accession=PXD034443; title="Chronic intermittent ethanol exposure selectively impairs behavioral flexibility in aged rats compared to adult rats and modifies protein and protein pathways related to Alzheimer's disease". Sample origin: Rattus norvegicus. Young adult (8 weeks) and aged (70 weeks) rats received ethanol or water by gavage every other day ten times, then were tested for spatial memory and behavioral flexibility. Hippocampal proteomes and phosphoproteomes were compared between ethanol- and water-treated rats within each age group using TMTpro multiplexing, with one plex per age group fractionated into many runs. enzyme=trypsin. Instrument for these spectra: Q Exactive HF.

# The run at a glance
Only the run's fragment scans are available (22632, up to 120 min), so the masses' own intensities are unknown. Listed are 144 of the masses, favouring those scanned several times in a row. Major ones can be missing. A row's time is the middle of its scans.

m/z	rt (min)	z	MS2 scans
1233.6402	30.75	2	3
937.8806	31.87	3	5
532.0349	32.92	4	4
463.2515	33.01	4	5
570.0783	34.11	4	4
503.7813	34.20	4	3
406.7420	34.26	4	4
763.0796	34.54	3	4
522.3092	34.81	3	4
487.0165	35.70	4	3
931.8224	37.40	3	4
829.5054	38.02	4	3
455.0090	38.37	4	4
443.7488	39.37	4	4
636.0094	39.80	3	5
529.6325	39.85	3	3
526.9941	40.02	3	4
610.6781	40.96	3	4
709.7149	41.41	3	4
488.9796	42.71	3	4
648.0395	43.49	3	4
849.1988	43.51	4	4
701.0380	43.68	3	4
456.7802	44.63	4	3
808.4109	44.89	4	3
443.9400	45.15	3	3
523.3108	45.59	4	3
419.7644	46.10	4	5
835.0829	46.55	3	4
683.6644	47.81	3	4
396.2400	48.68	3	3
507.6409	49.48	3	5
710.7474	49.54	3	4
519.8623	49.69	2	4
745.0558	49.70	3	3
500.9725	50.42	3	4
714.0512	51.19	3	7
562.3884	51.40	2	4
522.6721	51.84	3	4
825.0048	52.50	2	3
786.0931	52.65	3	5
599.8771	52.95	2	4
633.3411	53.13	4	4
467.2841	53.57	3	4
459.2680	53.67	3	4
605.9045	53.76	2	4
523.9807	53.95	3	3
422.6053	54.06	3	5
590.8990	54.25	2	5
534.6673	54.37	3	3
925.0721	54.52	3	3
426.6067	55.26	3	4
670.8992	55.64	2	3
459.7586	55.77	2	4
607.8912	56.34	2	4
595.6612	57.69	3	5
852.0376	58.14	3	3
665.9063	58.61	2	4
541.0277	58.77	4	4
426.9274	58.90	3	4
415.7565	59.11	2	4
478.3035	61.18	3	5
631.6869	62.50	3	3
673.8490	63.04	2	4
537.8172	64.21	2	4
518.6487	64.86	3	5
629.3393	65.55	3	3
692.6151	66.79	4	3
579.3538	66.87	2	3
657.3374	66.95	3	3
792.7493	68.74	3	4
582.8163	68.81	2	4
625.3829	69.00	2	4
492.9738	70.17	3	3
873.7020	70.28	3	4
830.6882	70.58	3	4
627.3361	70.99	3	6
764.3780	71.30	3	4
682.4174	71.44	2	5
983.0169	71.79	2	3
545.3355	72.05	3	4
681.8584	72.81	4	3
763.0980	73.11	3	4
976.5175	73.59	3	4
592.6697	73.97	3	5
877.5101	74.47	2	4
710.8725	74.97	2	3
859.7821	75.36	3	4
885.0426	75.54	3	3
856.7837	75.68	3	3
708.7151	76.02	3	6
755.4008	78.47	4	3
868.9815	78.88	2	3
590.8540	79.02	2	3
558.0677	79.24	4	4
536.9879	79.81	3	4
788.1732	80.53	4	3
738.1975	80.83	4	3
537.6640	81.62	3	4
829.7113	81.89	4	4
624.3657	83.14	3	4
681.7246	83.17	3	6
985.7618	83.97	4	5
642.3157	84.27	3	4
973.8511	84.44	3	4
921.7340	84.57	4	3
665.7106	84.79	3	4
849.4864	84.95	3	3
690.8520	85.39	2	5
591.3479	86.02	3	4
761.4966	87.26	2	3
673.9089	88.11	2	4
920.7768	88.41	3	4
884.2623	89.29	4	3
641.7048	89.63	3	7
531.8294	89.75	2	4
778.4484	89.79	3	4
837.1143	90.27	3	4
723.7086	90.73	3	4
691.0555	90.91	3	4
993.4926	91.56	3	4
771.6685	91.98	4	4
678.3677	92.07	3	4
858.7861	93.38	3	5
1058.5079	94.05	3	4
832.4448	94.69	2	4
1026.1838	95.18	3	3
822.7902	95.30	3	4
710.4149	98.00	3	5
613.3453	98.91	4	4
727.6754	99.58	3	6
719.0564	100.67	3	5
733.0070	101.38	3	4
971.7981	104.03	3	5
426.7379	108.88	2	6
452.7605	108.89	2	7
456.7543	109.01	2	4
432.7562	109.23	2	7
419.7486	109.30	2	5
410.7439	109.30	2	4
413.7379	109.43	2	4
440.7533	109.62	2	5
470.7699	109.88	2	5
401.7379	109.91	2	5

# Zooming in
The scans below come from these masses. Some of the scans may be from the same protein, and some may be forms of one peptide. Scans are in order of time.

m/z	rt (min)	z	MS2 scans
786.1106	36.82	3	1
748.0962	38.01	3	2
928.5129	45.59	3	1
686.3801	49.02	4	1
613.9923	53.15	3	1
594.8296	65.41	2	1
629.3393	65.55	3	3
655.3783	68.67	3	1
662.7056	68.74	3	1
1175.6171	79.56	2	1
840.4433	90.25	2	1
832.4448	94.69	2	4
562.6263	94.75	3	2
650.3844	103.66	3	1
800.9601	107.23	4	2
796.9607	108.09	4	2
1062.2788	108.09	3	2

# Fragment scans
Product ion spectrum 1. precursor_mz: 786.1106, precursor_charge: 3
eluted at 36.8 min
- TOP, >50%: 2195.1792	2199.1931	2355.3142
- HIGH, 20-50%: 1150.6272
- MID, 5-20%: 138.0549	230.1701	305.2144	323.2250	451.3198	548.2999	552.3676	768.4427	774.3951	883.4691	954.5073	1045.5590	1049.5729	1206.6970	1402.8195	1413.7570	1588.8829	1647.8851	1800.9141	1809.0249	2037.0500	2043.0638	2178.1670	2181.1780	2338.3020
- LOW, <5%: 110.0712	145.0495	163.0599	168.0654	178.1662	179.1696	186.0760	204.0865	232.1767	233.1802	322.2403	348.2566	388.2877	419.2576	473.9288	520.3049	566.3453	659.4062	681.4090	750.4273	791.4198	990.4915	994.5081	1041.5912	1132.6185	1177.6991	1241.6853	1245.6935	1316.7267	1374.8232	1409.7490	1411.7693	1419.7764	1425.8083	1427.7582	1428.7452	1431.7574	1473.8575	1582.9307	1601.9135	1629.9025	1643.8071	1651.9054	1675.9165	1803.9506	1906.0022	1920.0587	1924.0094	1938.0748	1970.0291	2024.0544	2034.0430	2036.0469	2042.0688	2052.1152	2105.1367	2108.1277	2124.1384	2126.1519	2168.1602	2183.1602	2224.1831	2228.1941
Fragment annotation: 451.32 y(1) +K(tmtpro), 552.37 y(2) +T, 681.41 y(3) +E, 768.44 y(4) +S, 883.47 y(5) +D, 954.51 y(6) +A, 1150.63 y(8) +PV, 1582.93 y(9) +K(tmtpro), 1809.02 y(11) +PE, 1938.07 y(12) +E, 419.26 b(1) +(tmtpro)-N, 548.30 b(2) +E, 774.40 b(4) +PE, 1206.70 b(5) +K(tmtpro), 1402.82 b(7) +PV, 1473.86 b(8) +A, 1588.88 b(9) +D, 1675.92 b(10) +S, 1906.00 b(12) +ET, 750.43 y(4)-18, 1132.62 y(8)-18, 1920.06 y(12)-18, 520.30 a(2), 1374.82 a(7), 659.41 int PEK(tmtpro), 305.21 tag ion
Rank 1: (tmtpro)-NEPEK(tmtpro)PVADSETK(tmtpro) - very strong, 99%

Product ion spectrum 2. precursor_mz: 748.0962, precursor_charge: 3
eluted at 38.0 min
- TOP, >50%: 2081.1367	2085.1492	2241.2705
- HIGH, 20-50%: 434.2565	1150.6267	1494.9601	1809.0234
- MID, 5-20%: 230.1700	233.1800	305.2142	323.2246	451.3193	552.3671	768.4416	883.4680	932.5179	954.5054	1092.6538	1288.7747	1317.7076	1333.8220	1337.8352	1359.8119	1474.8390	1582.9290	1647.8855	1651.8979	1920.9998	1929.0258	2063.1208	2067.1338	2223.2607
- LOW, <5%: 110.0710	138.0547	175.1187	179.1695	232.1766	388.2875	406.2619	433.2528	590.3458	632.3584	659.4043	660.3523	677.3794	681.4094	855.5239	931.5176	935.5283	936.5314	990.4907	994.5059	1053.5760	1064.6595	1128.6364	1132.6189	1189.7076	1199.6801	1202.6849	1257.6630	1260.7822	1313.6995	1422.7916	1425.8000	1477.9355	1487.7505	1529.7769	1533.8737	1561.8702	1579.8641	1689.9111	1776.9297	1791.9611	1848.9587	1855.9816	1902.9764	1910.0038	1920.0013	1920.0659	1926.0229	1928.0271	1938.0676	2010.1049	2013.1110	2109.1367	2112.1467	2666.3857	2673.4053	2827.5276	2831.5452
Compared with scan 1, this peptide measures about 114.04 Da lighter. The peaks in common include that scan's y(2), y(3), y(4), y(5), y(6), y(8), y(9) and y(11). Moved by the same mass: scan 1's b(2) to 434.26 (b(1) here), b(4) to 660.35 (b(3) here), b(5) to 1092.65 (b(4) here), b(7) to 1288.77 (b(6) here), b(8) to 1359.81 (b(7) here).
Fragment annotation: 451.32 y(1) +K(tmtpro), 552.37 y(2) +T, 681.41 y(3) +E, 768.44 y(4) +S, 883.47 y(5) +D, 954.51 y(6) +A, 1053.58 y(7) +V, 1150.63 y(8) +P, 1582.93 y(9) +K(tmtpro), 1809.02 y(11) +PE, 434.26 b(1) +(tmtpro)-E, 660.35 b(3) +PE, 1092.65 b(4) +K(tmtpro), 1189.71 b(5) +P, 1288.77 b(6) +V, 1359.81 b(7) +A, 1474.84 b(8) +D, 1561.87 b(9) +S, 1791.96 b(11) +ET, 1132.62 y(8)-18, 406.26 a(1), 632.36 a(3), 1064.66 a(4), 1260.78 a(6), 1533.87 a(9), 659.40 int PEK(tmtpro), 855.52 int PEK(tmtpro)PV, 305.21 tag ion
Rank 1: (tmtpro)-EPEK(tmtpro)PVADSETK(tmtpro) - very strong, 99%

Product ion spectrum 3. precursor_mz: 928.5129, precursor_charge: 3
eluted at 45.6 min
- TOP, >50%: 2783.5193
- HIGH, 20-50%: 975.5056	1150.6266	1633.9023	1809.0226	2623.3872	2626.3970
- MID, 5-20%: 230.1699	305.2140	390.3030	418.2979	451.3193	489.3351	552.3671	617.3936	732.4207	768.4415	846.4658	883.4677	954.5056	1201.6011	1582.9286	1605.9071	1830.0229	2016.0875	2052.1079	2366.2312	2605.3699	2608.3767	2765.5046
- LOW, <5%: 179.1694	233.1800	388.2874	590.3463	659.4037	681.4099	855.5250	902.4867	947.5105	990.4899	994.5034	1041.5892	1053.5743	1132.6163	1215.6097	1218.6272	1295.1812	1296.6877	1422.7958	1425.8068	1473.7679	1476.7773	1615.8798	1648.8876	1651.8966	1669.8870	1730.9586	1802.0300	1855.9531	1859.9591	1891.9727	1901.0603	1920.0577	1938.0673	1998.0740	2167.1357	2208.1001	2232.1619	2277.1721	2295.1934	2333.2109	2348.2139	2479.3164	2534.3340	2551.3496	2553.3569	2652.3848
Relative to scan 1, the neutral mass is about 427.21 Da heavier. Shared peaks include that scan's y(3), y(4), y(5), y(6), y(8), y(9), y(11) and y(12). Moved by the same mass: that scan's b(1) to 846.47 (b(5) here), b(2) to 975.51 (b(6) here), b(4) to 1201.60 (b(8) here), b(5) to 1633.90 (b(9) here), b(7) to 1830.02 (b(11) here).
Fragment annotation: 451.32 y(1) +K(tmtpro), 552.37 y(2) +T, 681.41 y(3) +E, 768.44 y(4) +S, 883.47 y(5) +D, 954.51 y(6) +A, 1053.57 y(7) +V, 1150.63 y(8) +P, 1582.93 y(9) +K(tmtpro), 1809.02 y(11) +PE, 1938.07 y(12) +E, 2052.11 y(13) +N, 2167.14 y(14) +D, 2295.19 y(15) +Q, 2366.23 y(16) +A, 418.30 b(1) +(tmtpro)-I, 489.34 b(2) +A, 617.39 b(3) +Q, 732.42 b(4) +D, 846.47 b(5) +N, 975.51 b(6) +E, 1201.60 b(8) +PE, 1633.90 b(9) +K(tmtpro), 1730.96 b(10) +P, 1830.02 b(11) +V, 1901.06 b(12) +A, 2016.09 b(13) +D, 2232.16 b(15) +SE, 2333.21 b(16) +T, 1132.62 y(8)-18, 1920.06 y(12)-18, 2277.17 y(15)-18, 2348.21 y(16)-18, 1615.88 b(9)-18, 1998.07 b(13)-18, 390.30 a(1), 947.51 a(6), 1605.91 a(9), 1802.03 a(11), 2783.52 precursor, 659.40 int PEK(tmtpro), 855.53 int PEK(tmtpro)PV, 305.21 tag ion
Rank 1: (tmtpro)-IAQDNEPEK(tmtpro)PVADSETK(tmtpro) - very strong, 99%

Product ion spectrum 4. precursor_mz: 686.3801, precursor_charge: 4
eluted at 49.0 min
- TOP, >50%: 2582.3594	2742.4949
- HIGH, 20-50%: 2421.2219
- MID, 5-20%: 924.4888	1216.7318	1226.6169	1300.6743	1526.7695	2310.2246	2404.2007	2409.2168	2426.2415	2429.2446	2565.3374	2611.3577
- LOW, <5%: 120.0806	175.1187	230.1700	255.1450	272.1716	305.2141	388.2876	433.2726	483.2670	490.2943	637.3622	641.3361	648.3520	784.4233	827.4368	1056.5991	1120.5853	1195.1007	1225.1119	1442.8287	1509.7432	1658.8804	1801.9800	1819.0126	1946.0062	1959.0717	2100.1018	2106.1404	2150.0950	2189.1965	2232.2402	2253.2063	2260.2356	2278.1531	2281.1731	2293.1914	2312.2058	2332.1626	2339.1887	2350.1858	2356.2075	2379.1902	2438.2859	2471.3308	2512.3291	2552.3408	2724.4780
Fragment annotation: 175.12 y(1) +R, 272.17 y(2) +P, 483.27 y(4) +PN, 641.34 y(6) +SA, 827.44 y(8) +SV, 924.49 y(9) +P, 1300.67 y(12) +YGR, 1526.77 y(14) +PE, 1959.07 y(15) +K(tmtpro), 2106.14 y(16) +F, 2253.21 y(17) +F, 2310.22 y(18) +G, 433.27 b(1) +(tmtpro)-Q, 490.29 b(2) +G, 637.36 b(3) +F, 784.42 b(4) +F, 1216.73 b(5) +K(tmtpro), 1442.83 b(7) +PE, 1819.01 b(10) +YGR, 2189.20 b(14), 2260.24 b(15) +A, 2471.33 b(17) +PN, 255.15 y(2)-17, 1120.59 y(11)-17, 1509.74 y(14)-17, 2293.19 y(18)-17, 1801.98 b(10)-17, 2232.24 a(15), 2742.49 precursor, 120.08 Imm-F, 305.21 tag ion
Rank 1: (tmtpro)-QGFFK(tmtpro)PEYGRPSVSAPNPR - very strong, 99%

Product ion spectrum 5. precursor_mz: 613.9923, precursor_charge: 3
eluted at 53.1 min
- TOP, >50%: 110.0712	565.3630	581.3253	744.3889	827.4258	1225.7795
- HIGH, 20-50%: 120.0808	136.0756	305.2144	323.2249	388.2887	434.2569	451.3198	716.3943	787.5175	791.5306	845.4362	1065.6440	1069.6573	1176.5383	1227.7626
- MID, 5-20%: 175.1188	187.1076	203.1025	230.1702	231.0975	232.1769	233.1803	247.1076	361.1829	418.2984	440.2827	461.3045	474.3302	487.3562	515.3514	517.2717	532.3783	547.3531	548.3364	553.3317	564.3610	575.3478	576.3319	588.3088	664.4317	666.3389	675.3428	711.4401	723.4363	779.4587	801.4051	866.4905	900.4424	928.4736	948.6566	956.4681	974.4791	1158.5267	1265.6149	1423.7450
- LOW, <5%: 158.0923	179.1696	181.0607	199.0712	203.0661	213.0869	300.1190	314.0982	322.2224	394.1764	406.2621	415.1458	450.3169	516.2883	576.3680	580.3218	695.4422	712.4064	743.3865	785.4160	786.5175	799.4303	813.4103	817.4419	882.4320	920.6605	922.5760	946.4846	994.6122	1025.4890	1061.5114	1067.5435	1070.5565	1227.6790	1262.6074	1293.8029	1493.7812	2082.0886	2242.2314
Fragment annotation: 451.32 y(1) +K(tmtpro), 565.36 y(2) +N, 664.43 y(3) +V, 779.46 y(4) +D, 866.49 y(5) +S, 434.26 b(1) +(tmtpro)-E, 581.33 b(2) +F, 744.39 b(3) +Y, 845.44 b(4) +T, 974.48 b(5) +E, 1061.51 b(6) +S, 1176.54 b(7) +D, 547.35 y(2)-18, 548.34 y(2)-17, 827.43 b(4)-18, 956.47 b(5)-18, 1158.53 b(7)-18, 406.26 a(1), 553.33 a(2), 716.39 a(3), 817.44 a(4), 946.48 a(5), 203.07 int SD, 203.10 int TE-28, 213.09 int TE-18, 231.10 int TE, 120.08 Imm-F, 136.08 Imm-Y, 305.21 tag ion
Rank 1: (tmtpro)-EFYTESDVNK(tmtpro) - very strong, 99%

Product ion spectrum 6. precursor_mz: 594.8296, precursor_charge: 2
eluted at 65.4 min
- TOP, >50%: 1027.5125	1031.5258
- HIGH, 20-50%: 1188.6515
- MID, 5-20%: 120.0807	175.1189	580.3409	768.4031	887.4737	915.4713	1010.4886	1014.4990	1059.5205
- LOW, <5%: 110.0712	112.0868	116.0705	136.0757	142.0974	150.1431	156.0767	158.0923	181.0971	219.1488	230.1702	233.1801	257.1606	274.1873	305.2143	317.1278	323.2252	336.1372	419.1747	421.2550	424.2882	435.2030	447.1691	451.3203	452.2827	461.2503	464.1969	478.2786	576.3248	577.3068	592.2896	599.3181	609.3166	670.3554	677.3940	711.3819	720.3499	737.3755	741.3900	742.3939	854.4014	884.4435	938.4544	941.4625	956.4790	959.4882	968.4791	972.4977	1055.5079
Fragment annotation: 175.12 y(1) +R, 274.19 y(2) +V, 421.26 y(3) +F, 478.28 y(4) +G, 609.32 y(5) +M, 737.38 y(6) +Q, 452.28 b(1) +(tmtpro)-F, 580.34 b(2) +Q, 711.38 b(3) +M, 768.40 b(4) +G, 915.47 b(5) +F, 158.09 y(1)-17, 257.16 y(2)-17, 461.25 y(4)-17, 592.29 y(5)-17, 720.35 y(6)-17, 424.29 a(1), 887.47 a(5), 1188.65 precursor, 317.13 int QMG, 336.14 int MGF, 435.20 int MGFV, 464.20 int QMGF, 112.09 Imm-R-17, 120.08 Imm-F, 305.21 tag ion
Rank 1: (tmtpro)-FQMGFVR - very strong, 99%

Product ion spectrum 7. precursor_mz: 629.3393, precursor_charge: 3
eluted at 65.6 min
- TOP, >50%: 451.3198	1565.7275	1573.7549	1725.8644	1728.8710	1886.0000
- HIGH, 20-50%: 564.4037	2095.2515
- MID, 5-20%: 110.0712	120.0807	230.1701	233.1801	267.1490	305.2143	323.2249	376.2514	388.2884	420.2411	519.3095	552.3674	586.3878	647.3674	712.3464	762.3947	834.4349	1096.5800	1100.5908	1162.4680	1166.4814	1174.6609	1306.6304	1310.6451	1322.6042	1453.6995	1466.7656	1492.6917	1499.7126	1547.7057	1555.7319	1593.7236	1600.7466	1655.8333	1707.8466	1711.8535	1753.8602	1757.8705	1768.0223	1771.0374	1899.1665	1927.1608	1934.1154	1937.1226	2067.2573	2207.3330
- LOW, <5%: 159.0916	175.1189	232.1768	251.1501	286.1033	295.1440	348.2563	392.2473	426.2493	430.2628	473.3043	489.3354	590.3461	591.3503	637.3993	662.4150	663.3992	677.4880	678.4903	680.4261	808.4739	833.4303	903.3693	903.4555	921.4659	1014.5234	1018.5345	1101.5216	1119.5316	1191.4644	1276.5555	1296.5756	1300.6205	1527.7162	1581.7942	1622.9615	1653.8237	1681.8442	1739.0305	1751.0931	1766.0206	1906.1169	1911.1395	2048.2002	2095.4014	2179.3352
Fragment annotation: no ion series assigned
Rank 1: no peptide assigned

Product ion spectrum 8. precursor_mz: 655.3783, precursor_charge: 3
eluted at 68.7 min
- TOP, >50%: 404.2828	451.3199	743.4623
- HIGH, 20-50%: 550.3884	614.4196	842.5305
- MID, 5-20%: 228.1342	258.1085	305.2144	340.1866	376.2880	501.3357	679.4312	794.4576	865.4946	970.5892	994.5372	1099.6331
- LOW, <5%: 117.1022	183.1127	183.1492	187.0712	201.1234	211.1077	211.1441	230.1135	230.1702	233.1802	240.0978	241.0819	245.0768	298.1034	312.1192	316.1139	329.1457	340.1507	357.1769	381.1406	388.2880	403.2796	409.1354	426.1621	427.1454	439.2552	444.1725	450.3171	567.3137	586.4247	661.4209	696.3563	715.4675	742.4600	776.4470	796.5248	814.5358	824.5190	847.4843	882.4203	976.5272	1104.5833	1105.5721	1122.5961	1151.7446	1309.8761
Fragment annotation: 451.32 y(1) +K(tmtpro), 550.39 y(2) +V, 679.43 y(3) +E, 794.46 y(4) +D, 865.49 y(5) +A, 994.54 y(6) +E, 1122.60 y(7) +Q, 404.28 b(1) +(tmtpro)-V, 501.34 b(2) +P, 614.42 b(3) +L, 743.46 b(4) +E, 842.53 b(5) +V, 970.59 b(6) +Q, 1099.63 b(7) +E, 661.42 y(3)-18, 776.45 y(4)-18, 847.48 y(5)-18, 976.53 y(6)-18, 1104.58 y(7)-18, 1105.57 y(7)-17, 824.52 b(5)-18, 376.29 a(1), 586.42 a(3), 715.47 a(4), 814.54 a(5), 183.15 int PL-28, 187.07 int AD, 211.14 int PL, 228.13 int VQ, 230.11 int QE-28, 240.10 int QE-18, 245.08 int DE, 258.11 int QE, 298.10 int EAD-18, 316.11 int EAD, 329.15 int QEA, 340.19 int PLE, 357.18 int EVQ, 439.26 int PLEV, 444.17 int QEAD, 567.31 int PLEVQ, 696.36 int PLEVQE, 305.21 tag ion
Rank 1: (tmtpro)-VPLEVQEADEVK(tmtpro) - very strong, 99%

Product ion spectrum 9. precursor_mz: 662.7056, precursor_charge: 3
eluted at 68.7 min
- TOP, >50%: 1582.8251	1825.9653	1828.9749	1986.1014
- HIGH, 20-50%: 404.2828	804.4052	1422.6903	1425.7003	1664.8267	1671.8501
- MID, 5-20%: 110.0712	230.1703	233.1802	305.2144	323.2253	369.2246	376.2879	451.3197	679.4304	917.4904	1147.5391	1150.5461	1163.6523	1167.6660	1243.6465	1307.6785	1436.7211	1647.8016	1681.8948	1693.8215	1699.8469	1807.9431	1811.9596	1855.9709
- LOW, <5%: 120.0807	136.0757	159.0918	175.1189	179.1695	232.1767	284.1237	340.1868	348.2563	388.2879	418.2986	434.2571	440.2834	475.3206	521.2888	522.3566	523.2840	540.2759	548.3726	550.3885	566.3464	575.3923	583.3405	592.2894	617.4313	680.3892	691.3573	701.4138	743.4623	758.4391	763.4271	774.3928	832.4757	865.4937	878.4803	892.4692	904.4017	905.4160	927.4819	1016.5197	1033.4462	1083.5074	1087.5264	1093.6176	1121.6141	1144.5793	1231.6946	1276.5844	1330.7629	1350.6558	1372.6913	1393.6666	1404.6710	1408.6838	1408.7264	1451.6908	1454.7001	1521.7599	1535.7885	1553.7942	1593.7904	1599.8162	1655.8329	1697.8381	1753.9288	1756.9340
Compared with scan 8, the neutral mass is about 21.98 Da heavier. The peaks in common include scan 8's b(1), b(4), y(1), y(2), y(3) and y(5). Moved by the same mass: scan 8's b(7) to 1121.61, y(6) to 1016.52, y(7) to 1144.58.
Fragment annotation: 451.32 y(1) +K(tmtpro), 550.39 y(2) +V, 679.43 y(3) +E, 865.49 y(5) +AD, 1016.52 y(6) +E(na), 1144.58 y(7) +Q, 1243.65 y(8) +V, 1372.69 y(9) +E, 1582.83 y(11) +PL, 404.28 b(1) +(tmtpro)-V, 743.46 b(4) +PLE, 1121.61 b(7) +VQE(na), 1307.68 b(9) +AD, 1436.72 b(10) +E, 1535.79 b(11) +V, 376.29 a(1), 1093.62 a(7), 1408.73 a(10), 1986.10 precursor, 340.19 int PLE, 305.21 tag ion
Rank 1: (tmtpro)-VPLEVQEADEVK(tmtpro), carrying a sodium ion in place of a proton (+21.982 Da) at an undetermined site - strong, 90%

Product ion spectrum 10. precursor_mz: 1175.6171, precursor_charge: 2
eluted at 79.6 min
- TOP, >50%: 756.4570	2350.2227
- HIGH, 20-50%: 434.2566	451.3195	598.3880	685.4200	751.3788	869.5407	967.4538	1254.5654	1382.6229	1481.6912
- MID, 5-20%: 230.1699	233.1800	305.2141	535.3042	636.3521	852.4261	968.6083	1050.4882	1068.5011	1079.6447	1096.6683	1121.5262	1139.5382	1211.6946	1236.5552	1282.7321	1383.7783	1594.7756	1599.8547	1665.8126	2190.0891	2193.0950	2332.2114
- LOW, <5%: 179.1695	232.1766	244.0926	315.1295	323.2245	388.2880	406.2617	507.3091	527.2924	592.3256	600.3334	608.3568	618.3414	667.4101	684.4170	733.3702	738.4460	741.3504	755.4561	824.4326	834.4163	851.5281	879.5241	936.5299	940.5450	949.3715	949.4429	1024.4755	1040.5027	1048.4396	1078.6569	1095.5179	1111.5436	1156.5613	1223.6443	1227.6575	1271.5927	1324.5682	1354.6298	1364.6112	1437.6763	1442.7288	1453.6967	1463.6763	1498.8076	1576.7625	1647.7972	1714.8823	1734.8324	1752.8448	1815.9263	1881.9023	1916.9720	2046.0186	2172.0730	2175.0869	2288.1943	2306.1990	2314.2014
Fragment annotation: 451.32 y(1) +K(tmtpro), 598.39 y(2) +F, 685.42 y(3) +S, 756.46 y(4) +A, 869.54 y(5) +I, 968.61 y(6) +V, 1096.67 y(7) +Q, 1211.69 y(8) +D, 1282.73 y(9) +A, 1383.78 y(10) +T, 1498.81 y(11) +D, 1599.85 y(12) +T, 1714.88 y(13) +D, 1815.93 y(14) +T, 1916.97 y(15) +T, 434.26 b(1) +(tmtpro)-E, 535.30 b(2) +T, 636.35 b(3) +T, 751.38 b(4) +D, 852.43 b(5) +T, 967.45 b(6) +D, 1068.50 b(7) +T, 1139.54 b(8) +A, 1254.57 b(9) +D, 1382.62 b(10) +Q, 1481.69 b(11) +V, 1594.78 b(12) +I, 1665.81 b(13) +A, 1752.84 b(14) +S, 667.41 y(3)-18, 738.45 y(4)-18, 851.53 y(5)-18, 1078.66 y(7)-18, 1079.64 y(7)-17, 618.34 b(3)-18, 733.37 b(4)-18, 834.42 b(5)-18, 949.44 b(6)-18, 1050.49 b(7)-18, 1121.53 b(8)-18, 1236.56 b(9)-18, 1364.61 b(10)-18, 1463.68 b(11)-18, 1576.76 b(12)-18, 1647.80 b(13)-18, 1734.83 b(14)-18, 1881.90 b(15)-18, 406.26 a(1), 507.31 a(2), 608.36 a(3), 824.43 a(5), 1040.50 a(7), 1111.54 a(8), 1354.63 a(10), 1453.70 a(11), 2350.22 precursor, 244.09 int DQ, 315.13 int ADQ, 305.21 tag ion
Rank 1: (tmtpro)-ETTDTDTADQVIASFK(tmtpro) - very strong, 99%

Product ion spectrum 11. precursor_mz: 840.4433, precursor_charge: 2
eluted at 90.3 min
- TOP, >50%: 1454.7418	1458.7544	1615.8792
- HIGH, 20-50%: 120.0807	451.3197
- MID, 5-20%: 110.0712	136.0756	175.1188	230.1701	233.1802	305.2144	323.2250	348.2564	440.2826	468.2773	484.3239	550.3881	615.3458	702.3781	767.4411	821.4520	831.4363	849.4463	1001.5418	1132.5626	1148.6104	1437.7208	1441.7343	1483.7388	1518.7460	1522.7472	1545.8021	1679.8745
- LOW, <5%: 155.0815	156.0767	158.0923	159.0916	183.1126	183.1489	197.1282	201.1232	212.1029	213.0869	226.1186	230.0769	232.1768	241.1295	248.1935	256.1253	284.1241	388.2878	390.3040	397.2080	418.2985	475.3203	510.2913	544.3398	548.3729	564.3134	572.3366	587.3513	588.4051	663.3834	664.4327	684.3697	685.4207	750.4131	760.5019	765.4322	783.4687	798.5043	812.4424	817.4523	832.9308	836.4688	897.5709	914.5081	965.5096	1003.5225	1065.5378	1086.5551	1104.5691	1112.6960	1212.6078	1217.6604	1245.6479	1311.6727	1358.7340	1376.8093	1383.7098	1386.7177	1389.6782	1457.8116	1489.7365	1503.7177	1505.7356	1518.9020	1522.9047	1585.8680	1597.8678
Fragment annotation: 175.12 y(1) +R, 831.44 y(7), 1065.54 y(9) +SF, 1212.61 y(10) +F, 468.28 b(1) +(tmtpro)-Y, 615.35 b(2) +F, 702.38 b(3) +S, 849.45 b(4) +F, 1003.52 b(6) +PG, 1132.56 b(7) +E, 1245.65 b(8) +L, 1358.73 b(9) +L, 158.09 y(1)-17, 484.32 y(4)-64, 767.44 y(7)-64, 914.51 y(8)-64, 1001.54 y(9)-64, 1148.61 y(10)-64, 684.37 b(3)-18, 440.28 a(1), 587.35 a(2), 821.45 a(4), 1104.57 a(7), 1679.87 precursor, 120.08 Imm-F, 136.08 Imm-Y, 305.21 tag ion
Rank 1: (tmtpro)-YFSFPGELLM(ox)R - very strong, 99%

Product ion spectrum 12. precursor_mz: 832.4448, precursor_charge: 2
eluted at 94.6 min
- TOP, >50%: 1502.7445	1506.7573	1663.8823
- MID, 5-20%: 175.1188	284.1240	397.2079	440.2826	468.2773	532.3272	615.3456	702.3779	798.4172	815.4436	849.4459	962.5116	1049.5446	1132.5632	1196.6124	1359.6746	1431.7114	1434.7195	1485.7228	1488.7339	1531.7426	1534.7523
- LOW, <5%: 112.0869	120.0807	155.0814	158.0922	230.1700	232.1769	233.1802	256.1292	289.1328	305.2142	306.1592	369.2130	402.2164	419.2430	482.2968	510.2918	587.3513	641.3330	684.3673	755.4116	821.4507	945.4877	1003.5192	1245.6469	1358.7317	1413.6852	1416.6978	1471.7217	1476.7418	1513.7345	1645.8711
Against scan 11, the neutral mass is about 16.00 Da lighter. Recurring here: that scan's b(2), b(3), b(4), b(6), b(7), b(8), b(9) and y(1). Shifted by that mass: scan 11's y(7) to 815.44, y(9) to 1049.54, y(10) to 1196.61.
Fragment annotation: 175.12 y(1) +R, 306.16 y(2) +M, 419.24 y(3) +L, 532.33 y(4) +L, 815.44 y(7) +PGE, 962.51 y(8) +F, 1049.54 y(9) +S, 1196.61 y(10) +F, 468.28 b(1) +(tmtpro)-Y, 615.35 b(2) +F, 702.38 b(3) +S, 849.45 b(4) +F, 1003.52 b(6) +PG, 1132.56 b(7) +E, 1245.65 b(8) +L, 1358.73 b(9) +L, 158.09 y(1)-17, 289.13 y(2)-17, 402.22 y(3)-17, 798.42 y(7)-17, 945.49 y(8)-17, 684.37 b(3)-18, 440.28 a(1), 587.35 a(2), 821.45 a(4), 1663.88 precursor, 284.12 int PGE, 397.21 int PGEL, 510.29 int PGELL, 641.33 int PGELLM, 112.09 Imm-R-17, 120.08 Imm-F, 305.21 tag ion
Rank 1: (tmtpro)-YFSFPGELLMR - very strong, 99%

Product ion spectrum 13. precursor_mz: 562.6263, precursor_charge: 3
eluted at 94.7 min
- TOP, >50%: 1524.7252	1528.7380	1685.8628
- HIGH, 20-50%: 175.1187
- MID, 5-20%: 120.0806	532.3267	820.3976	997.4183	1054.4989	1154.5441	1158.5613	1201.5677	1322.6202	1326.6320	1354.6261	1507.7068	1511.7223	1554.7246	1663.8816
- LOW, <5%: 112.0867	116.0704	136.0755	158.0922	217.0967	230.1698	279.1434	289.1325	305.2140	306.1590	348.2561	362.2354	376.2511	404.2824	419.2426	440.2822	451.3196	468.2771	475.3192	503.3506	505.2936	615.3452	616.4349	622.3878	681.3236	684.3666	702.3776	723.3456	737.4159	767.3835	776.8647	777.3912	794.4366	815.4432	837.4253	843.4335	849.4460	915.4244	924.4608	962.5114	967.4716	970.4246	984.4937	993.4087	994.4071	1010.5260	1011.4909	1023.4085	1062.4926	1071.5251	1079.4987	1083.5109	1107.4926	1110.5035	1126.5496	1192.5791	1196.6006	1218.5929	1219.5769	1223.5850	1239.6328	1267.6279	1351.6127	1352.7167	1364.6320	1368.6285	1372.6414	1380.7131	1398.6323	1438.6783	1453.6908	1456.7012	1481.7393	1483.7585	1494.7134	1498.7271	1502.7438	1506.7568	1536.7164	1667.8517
Compared with scan 12, the neutral mass is about 21.98 Da heavier. Recurring here: that scan's b(1), b(2), b(3), b(4), y(1), y(2), y(3) and y(4). Shifted by that mass: scan 12's b(7) to 1154.54, b(8) to 1267.63, b(9) to 1380.71, y(7) to 837.43, y(8) to 984.49.
Fragment annotation: 175.12 y(1) +R, 306.16 y(2) +M, 419.24 y(3) +L, 532.33 y(4) +L, 837.43 y(7) +PGE(na), 984.49 y(8) +F, 1071.53 y(9) +S, 1218.59 y(10) +F, 468.28 b(1) +(tmtpro)-Y, 615.35 b(2) +F, 702.38 b(3) +S, 849.45 b(4) +F, 1154.54 b(7) +PGE(na), 1267.63 b(8) +L, 1380.71 b(9) +L, 158.09 y(1)-17, 289.13 y(2)-17, 723.35 y(6)-17, 820.40 y(7)-17, 967.47 y(8)-17, 1054.50 y(9)-17, 1201.57 y(10)-17, 684.37 b(3)-18, 440.28 a(1), 1126.55 a(7), 1239.63 a(8), 1352.72 a(9), 843.43 precursor^2+, 1685.86 precursor, 112.09 Imm-R-17, 120.08 Imm-F, 136.08 Imm-Y, 305.21 tag ion
Rank 1: (tmtpro)-YFSFPGELLMR plus a sodium ion in place of a proton (+21.982 Da), site not determined - strong, 90%

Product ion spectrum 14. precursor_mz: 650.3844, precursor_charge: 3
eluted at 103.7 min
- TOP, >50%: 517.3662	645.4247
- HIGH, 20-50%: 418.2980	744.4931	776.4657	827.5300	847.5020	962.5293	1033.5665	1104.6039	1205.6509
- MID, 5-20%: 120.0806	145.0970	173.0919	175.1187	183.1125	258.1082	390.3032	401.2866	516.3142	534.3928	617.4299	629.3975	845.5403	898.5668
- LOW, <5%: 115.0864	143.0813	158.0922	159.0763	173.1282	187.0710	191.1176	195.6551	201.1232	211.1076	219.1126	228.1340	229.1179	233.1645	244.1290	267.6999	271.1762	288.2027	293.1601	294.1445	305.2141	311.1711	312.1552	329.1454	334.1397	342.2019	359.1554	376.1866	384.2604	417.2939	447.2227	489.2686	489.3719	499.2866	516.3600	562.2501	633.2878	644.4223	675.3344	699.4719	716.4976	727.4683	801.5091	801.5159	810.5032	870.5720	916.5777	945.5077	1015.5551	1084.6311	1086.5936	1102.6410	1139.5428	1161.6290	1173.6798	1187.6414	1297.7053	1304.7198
Fragment annotation: 175.12 y(1) +R, 288.20 y(2) +I, 401.29 y(3) +L, 516.31 y(4) +D, 629.40 y(5) +L, 776.47 y(6) +F, 847.50 y(7) +A, 962.53 y(8) +D, 1033.57 y(9) +A, 1104.60 y(10) +A, 1205.65 y(11) +T, 1304.72 y(12) +V, 418.30 b(1) +(tmtpro)-I, 517.37 b(2) +V, 645.42 b(3) +Q, 744.49 b(4) +V, 845.54 b(5) +T, 916.58 b(6) +A, 1102.64 b(8) +AD, 1173.68 b(9) +A, 158.09 y(1)-17, 271.18 y(2)-17, 384.26 y(3)-17, 499.29 y(4)-17, 945.51 y(8)-17, 1015.56 y(9)-18, 1086.59 y(10)-18, 1187.64 y(11)-18, 727.47 b(4)-17, 827.53 b(5)-18, 898.57 b(6)-18, 1084.63 b(8)-18, 390.30 a(1), 489.37 a(2), 617.43 a(3), 716.50 a(4), 115.09 int AA-28, 143.08 int AA, 145.10 int TA-28, 159.08 int AD-28, 173.09 int TA, 173.13 int VT-28, 183.11 int VT-18, 187.07 int AD, 191.12 int AF-28, 201.12 int VT, 219.11 int AF, 228.13 int VQ, 229.12 int LD, 244.13 int TAA, 258.11 int AAD, 329.15 int AADA, 334.14 int DAF, 342.20 int LDL, 359.16 int TAAD, 376.19 int FLD, 447.22 int DAFL, 489.27 int FLDL, 120.08 Imm-F, 305.21 tag ion
Rank 1: (tmtpro)-IVQVTAADAFLDLIR - very strong, 99%

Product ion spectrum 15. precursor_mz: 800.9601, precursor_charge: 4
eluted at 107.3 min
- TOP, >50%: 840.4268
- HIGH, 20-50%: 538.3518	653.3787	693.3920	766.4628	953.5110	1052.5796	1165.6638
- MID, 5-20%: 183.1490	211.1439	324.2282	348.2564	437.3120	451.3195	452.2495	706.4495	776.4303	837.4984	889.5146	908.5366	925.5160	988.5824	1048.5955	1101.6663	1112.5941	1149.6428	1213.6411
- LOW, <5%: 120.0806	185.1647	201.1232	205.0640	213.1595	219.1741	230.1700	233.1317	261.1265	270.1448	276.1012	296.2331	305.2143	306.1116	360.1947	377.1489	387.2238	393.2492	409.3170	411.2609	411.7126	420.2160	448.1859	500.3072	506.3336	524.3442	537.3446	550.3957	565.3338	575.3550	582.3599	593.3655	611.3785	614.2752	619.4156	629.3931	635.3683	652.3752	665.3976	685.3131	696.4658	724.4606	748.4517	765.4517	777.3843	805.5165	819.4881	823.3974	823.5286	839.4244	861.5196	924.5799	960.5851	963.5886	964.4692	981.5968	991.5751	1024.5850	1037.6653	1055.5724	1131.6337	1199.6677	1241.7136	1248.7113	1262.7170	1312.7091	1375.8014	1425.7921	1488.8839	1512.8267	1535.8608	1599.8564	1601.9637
Fragment annotation: 451.32 y(1) +K(tmtpro), 538.35 y(2) +S, 653.38 y(3) +D, 766.46 y(4) +L, 837.50 y(5) +A, 908.54 y(6) +A, 1055.57 y(7) +M(ox), 1112.59 y(8) +G, 1213.64 y(9) +T, 1312.71 y(10) +V, 1425.79 y(11) +L, 1512.83 y(12) +S, 1599.86 y(13) +S, 840.43 b(4), 953.51 b(5) +L, 1052.58 b(6) +V, 1165.66 b(7) +L, 1262.72 b(8) +P, 1375.80 b(9) +L, 1488.88 b(10) +I, 1601.96 b(11) +I, 635.37 y(3)-18, 748.45 y(4)-18, 819.49 y(5)-18, 991.58 y(7)-64, 1048.60 y(8)-64, 1149.64 y(9)-64, 1248.71 y(10)-64, 1535.86 y(13)-64, 823.40 b(4)-17, 925.52 a(5), 1024.59 a(6), 183.15 int LP-28, 185.16 int LV-28, 201.12 int IS, 205.06 int GM(ox), 211.14 int LP, 213.16 int LV, 276.10 int GM(ox)A, 306.11 int TGM(ox), 324.23 int LPL, 377.15 int TGM(ox)A, 387.22 int SSLV, 437.31 int LPLI, 524.34 int PLIIS, 611.38 int PLIISS, 305.21 tag ion
Rank 1: (tmtpro)-M(diox)LQMLVLPLIISSLVTGM(ox)AALDSK(tmtpro) - moderate, 70%; or (tmtpro)-MLQM(diox)LVLPLIISSLVTGM(ox)AALDSK(tmtpro) - very weak, 20%

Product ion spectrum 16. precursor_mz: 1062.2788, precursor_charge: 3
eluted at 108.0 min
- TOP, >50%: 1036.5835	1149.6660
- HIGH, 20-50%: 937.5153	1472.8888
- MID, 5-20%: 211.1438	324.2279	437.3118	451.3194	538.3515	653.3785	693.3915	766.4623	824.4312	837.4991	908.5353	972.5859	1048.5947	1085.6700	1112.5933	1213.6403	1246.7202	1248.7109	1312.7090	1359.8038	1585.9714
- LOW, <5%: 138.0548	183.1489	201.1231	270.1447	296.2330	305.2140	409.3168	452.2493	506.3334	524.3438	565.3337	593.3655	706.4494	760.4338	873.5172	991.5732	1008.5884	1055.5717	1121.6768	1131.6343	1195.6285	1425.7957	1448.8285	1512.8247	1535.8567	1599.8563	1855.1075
Fragment annotation: 451.32 y(1) +K(tmtpro), 538.35 y(2) +S, 653.38 y(3) +D, 766.46 y(4) +L, 837.50 y(5) +A, 908.54 y(6) +A, 1055.57 y(7) +M(ox), 1112.59 y(8) +G, 1213.64 y(9) +T, 1312.71 y(10) +V, 1425.80 y(11) +L, 1512.82 y(12) +S, 1599.86 y(13) +S, 452.25 b(1) +(tmtpro)-M(ox), 565.33 b(2) +L, 693.39 b(3) +Q, 824.43 b(4) +M, 937.52 b(5) +L, 1036.58 b(6) +V, 1149.67 b(7) +L, 1246.72 b(8) +P, 1359.80 b(9) +L, 1472.89 b(10) +I, 1585.97 b(11) +I, 991.57 y(7)-64, 1048.59 y(8)-64, 1195.63 y(9)-18, 1248.71 y(10)-64, 1448.83 y(12)-64, 1535.86 y(13)-64, 760.43 b(4)-64, 873.52 b(5)-64, 972.59 b(6)-64, 1085.67 b(7)-64, 1855.11 b(14)-18, 1008.59 a(6), 1121.68 a(7), 183.15 int LP-28, 201.12 int IS, 211.14 int LP, 324.23 int LPL, 437.31 int LPLI, 524.34 int PLIIS, 305.21 tag ion
Rank 1: (tmtpro)-M(ox)LQMLVLPLIISSLVTGM(ox)AALDSK(tmtpro) - very strong, 99%

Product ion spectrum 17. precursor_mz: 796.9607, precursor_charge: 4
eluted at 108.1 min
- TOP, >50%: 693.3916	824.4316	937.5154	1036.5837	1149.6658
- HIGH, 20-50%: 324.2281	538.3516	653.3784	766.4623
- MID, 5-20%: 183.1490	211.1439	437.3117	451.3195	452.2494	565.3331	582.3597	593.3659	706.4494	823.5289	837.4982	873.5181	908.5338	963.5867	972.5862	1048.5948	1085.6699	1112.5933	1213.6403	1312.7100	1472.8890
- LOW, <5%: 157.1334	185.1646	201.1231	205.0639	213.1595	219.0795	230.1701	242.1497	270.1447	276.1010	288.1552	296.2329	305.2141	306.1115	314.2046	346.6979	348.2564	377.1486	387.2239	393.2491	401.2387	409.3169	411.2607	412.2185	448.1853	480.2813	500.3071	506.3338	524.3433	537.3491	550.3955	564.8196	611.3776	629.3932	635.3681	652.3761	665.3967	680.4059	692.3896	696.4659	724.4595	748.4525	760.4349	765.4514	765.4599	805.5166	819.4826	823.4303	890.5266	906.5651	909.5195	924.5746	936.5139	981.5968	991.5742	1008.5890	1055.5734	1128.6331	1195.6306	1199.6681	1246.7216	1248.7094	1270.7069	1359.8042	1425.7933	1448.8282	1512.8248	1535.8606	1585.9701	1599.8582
Same neutral mass as scan 16, in a different charge state and at about the same time. The peaks in common include that scan's y(6), y(7), y(8), y(9), y(10), y(11), y(12) and y(13).
Fragment annotation: 451.32 y(1) +K(tmtpro), 538.35 y(2) +S, 653.38 y(3) +D, 766.46 y(4) +L, 837.50 y(5) +A, 908.53 y(6) +A, 1055.57 y(7) +M(ox), 1112.59 y(8) +G, 1213.64 y(9) +T, 1312.71 y(10) +V, 1425.79 y(11) +L, 1512.82 y(12) +S, 1599.86 y(13) +S, 452.25 b(1) +(tmtpro)-M(ox), 565.33 b(2) +L, 693.39 b(3) +Q, 824.43 b(4) +M, 937.52 b(5) +L, 1036.58 b(6) +V, 1149.67 b(7) +L, 1246.72 b(8) +P, 1359.80 b(9) +L, 1472.89 b(10) +I, 1585.97 b(11) +I, 635.37 y(3)-18, 748.45 y(4)-18, 819.48 y(5)-18, 890.53 y(6)-18, 991.57 y(7)-64, 1048.59 y(8)-64, 1195.63 y(9)-18, 1248.71 y(10)-64, 1448.83 y(12)-64, 1535.86 y(13)-64, 629.39 b(3)-64, 760.43 b(4)-64, 873.52 b(5)-64, 972.59 b(6)-64, 1085.67 b(7)-64, 665.40 a(3), 909.52 a(5), 1008.59 a(6), 183.15 int LP-28, 185.16 int LV-28, 201.12 int IS, 205.06 int GM(ox), 211.14 int LP, 213.16 int LV, 219.08 int M(ox)A, 242.15 int LQ, 270.14 int ISS-18, 276.10 int GM(ox)A, 288.16 int ISS, 306.11 int TGM(ox), 314.20 int IIS, 324.23 int LPL, 377.15 int TGM(ox)A, 387.22 int SSLV, 401.24 int IISS, 437.31 int LPLI, 524.34 int PLIIS, 611.38 int PLIISS, 305.21 tag ion
Rank 1: (tmtpro)-M(ox)LQMLVLPLIISSLVTGM(ox)AALDSK(tmtpro) - very strong, 99%

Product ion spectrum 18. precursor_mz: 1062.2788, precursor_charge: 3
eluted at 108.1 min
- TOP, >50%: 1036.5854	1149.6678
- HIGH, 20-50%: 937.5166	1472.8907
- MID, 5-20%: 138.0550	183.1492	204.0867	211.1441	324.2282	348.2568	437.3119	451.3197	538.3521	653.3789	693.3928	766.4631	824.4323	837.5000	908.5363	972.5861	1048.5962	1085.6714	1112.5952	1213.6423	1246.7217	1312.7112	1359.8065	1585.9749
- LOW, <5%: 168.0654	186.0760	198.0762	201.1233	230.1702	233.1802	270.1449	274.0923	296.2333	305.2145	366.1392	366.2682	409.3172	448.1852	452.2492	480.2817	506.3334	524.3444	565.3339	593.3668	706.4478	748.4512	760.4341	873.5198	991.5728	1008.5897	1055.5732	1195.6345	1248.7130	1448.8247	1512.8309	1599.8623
Same precursor as scan 16 and at about the same time. Shared peaks include that scan's y(5), y(6), y(7), y(8), y(9), y(10), y(12) and y(13).
Fragment annotation: 451.32 y(1) +K(tmtpro), 538.35 y(2) +S, 653.38 y(3) +D, 766.46 y(4) +L, 837.50 y(5) +A, 908.54 y(6) +A, 1055.57 y(7) +M(ox), 1112.60 y(8) +G, 1213.64 y(9) +T, 1312.71 y(10) +V, 1512.83 y(12) +SL, 1599.86 y(13) +S, 452.25 b(1) +(tmtpro)-M(ox), 565.33 b(2) +L, 693.39 b(3) +Q, 824.43 b(4) +M, 937.52 b(5) +L, 1036.59 b(6) +V, 1149.67 b(7) +L, 1246.72 b(8) +P, 1359.81 b(9) +L, 1472.89 b(10) +I, 1585.97 b(11) +I, 748.45 y(4)-18, 991.57 y(7)-64, 1048.60 y(8)-64, 1195.63 y(9)-18, 1248.71 y(10)-64, 1448.82 y(12)-64, 760.43 b(4)-64, 873.52 b(5)-64, 972.59 b(6)-64, 1085.67 b(7)-64, 1008.59 a(6), 183.15 int LP-28, 201.12 int IS, 211.14 int LP, 324.23 int LPL, 437.31 int LPLI, 524.34 int PLIIS, 305.21 tag ion
Rank 1: (tmtpro)-M(ox)LQMLVLPLIISSLVTGM(ox)AALDSK(tmtpro) - very strong, 99%

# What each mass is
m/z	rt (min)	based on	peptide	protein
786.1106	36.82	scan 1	(tmtpro)-NEPEK(tmtpro)PVADSETK(tmtpro)	Slc1a3
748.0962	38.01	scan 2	(tmtpro)-EPEK(tmtpro)PVADSETK(tmtpro)	Slc1a3
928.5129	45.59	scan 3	(tmtpro)-IAQDNEPEK(tmtpro)PVADSETK(tmtpro)	Slc1a3
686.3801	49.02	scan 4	(tmtpro)-QGFFK(tmtpro)PEYGRPSVSAPNPR	Vars1
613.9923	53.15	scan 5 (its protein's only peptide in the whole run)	(tmtpro)-EFYTESDVNK(tmtpro)	Adcy2 (rests on one peptide)
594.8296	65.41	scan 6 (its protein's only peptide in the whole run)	(tmtpro)-FQMGFVR	Arhgef9 (rests on one peptide)
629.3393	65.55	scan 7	unknown	-
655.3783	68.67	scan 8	(tmtpro)-VPLEVQEADEVK(tmtpro)	Vars1
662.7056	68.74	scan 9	(tmtpro)-VPLEVQEADEVK(tmtpro) with a sodium ion in place of a proton (+21.982 Da); the site is not settled	Vars1
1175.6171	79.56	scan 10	(tmtpro)-ETTDTDTADQVIASFK(tmtpro)	Actn4
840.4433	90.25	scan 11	(tmtpro)-YFSFPGELLM(ox)R	Slc1a3 (or a close relative)
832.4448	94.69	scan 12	(tmtpro)-YFSFPGELLMR	Slc1a3 (or a close relative)
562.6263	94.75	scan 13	(tmtpro)-YFSFPGELLMR + a sodium ion in place of a proton (+21.982 Da) (site open)	Slc1a3 (or a close relative)
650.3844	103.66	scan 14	(tmtpro)-IVQVTAADAFLDLIR	Slc1a3
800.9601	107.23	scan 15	(tmtpro)-M(diox)LQMLVLPLIISSLVTGM(ox)AALDSK(tmtpro) (site uncertain)	Slc1a3
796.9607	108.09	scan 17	(tmtpro)-M(ox)LQMLVLPLIISSLVTGM(ox)AALDSK(tmtpro)	Slc1a3
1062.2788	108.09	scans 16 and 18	(tmtpro)-M(ox)LQMLVLPLIISSLVTGM(ox)AALDSK(tmtpro)	Slc1a3

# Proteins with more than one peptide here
- Scans 1, 2, 3, 11, 12, 13, 14, 15, 16, 17 and 18: 6 peptides of Excitatory amino acid transporter 1 (Slc1a3, P24942). These scans cover residues 80-114, 161-175 and 526-542 of its 543 residues. 1 of the peptides could also come from a close relative.
- Scans 4, 8 and 9: 2 peptides of Valine--tRNA ligase (Vars1, Q04462). These scans cover residues 316-334 and 1231-1242 of its 1264 residues.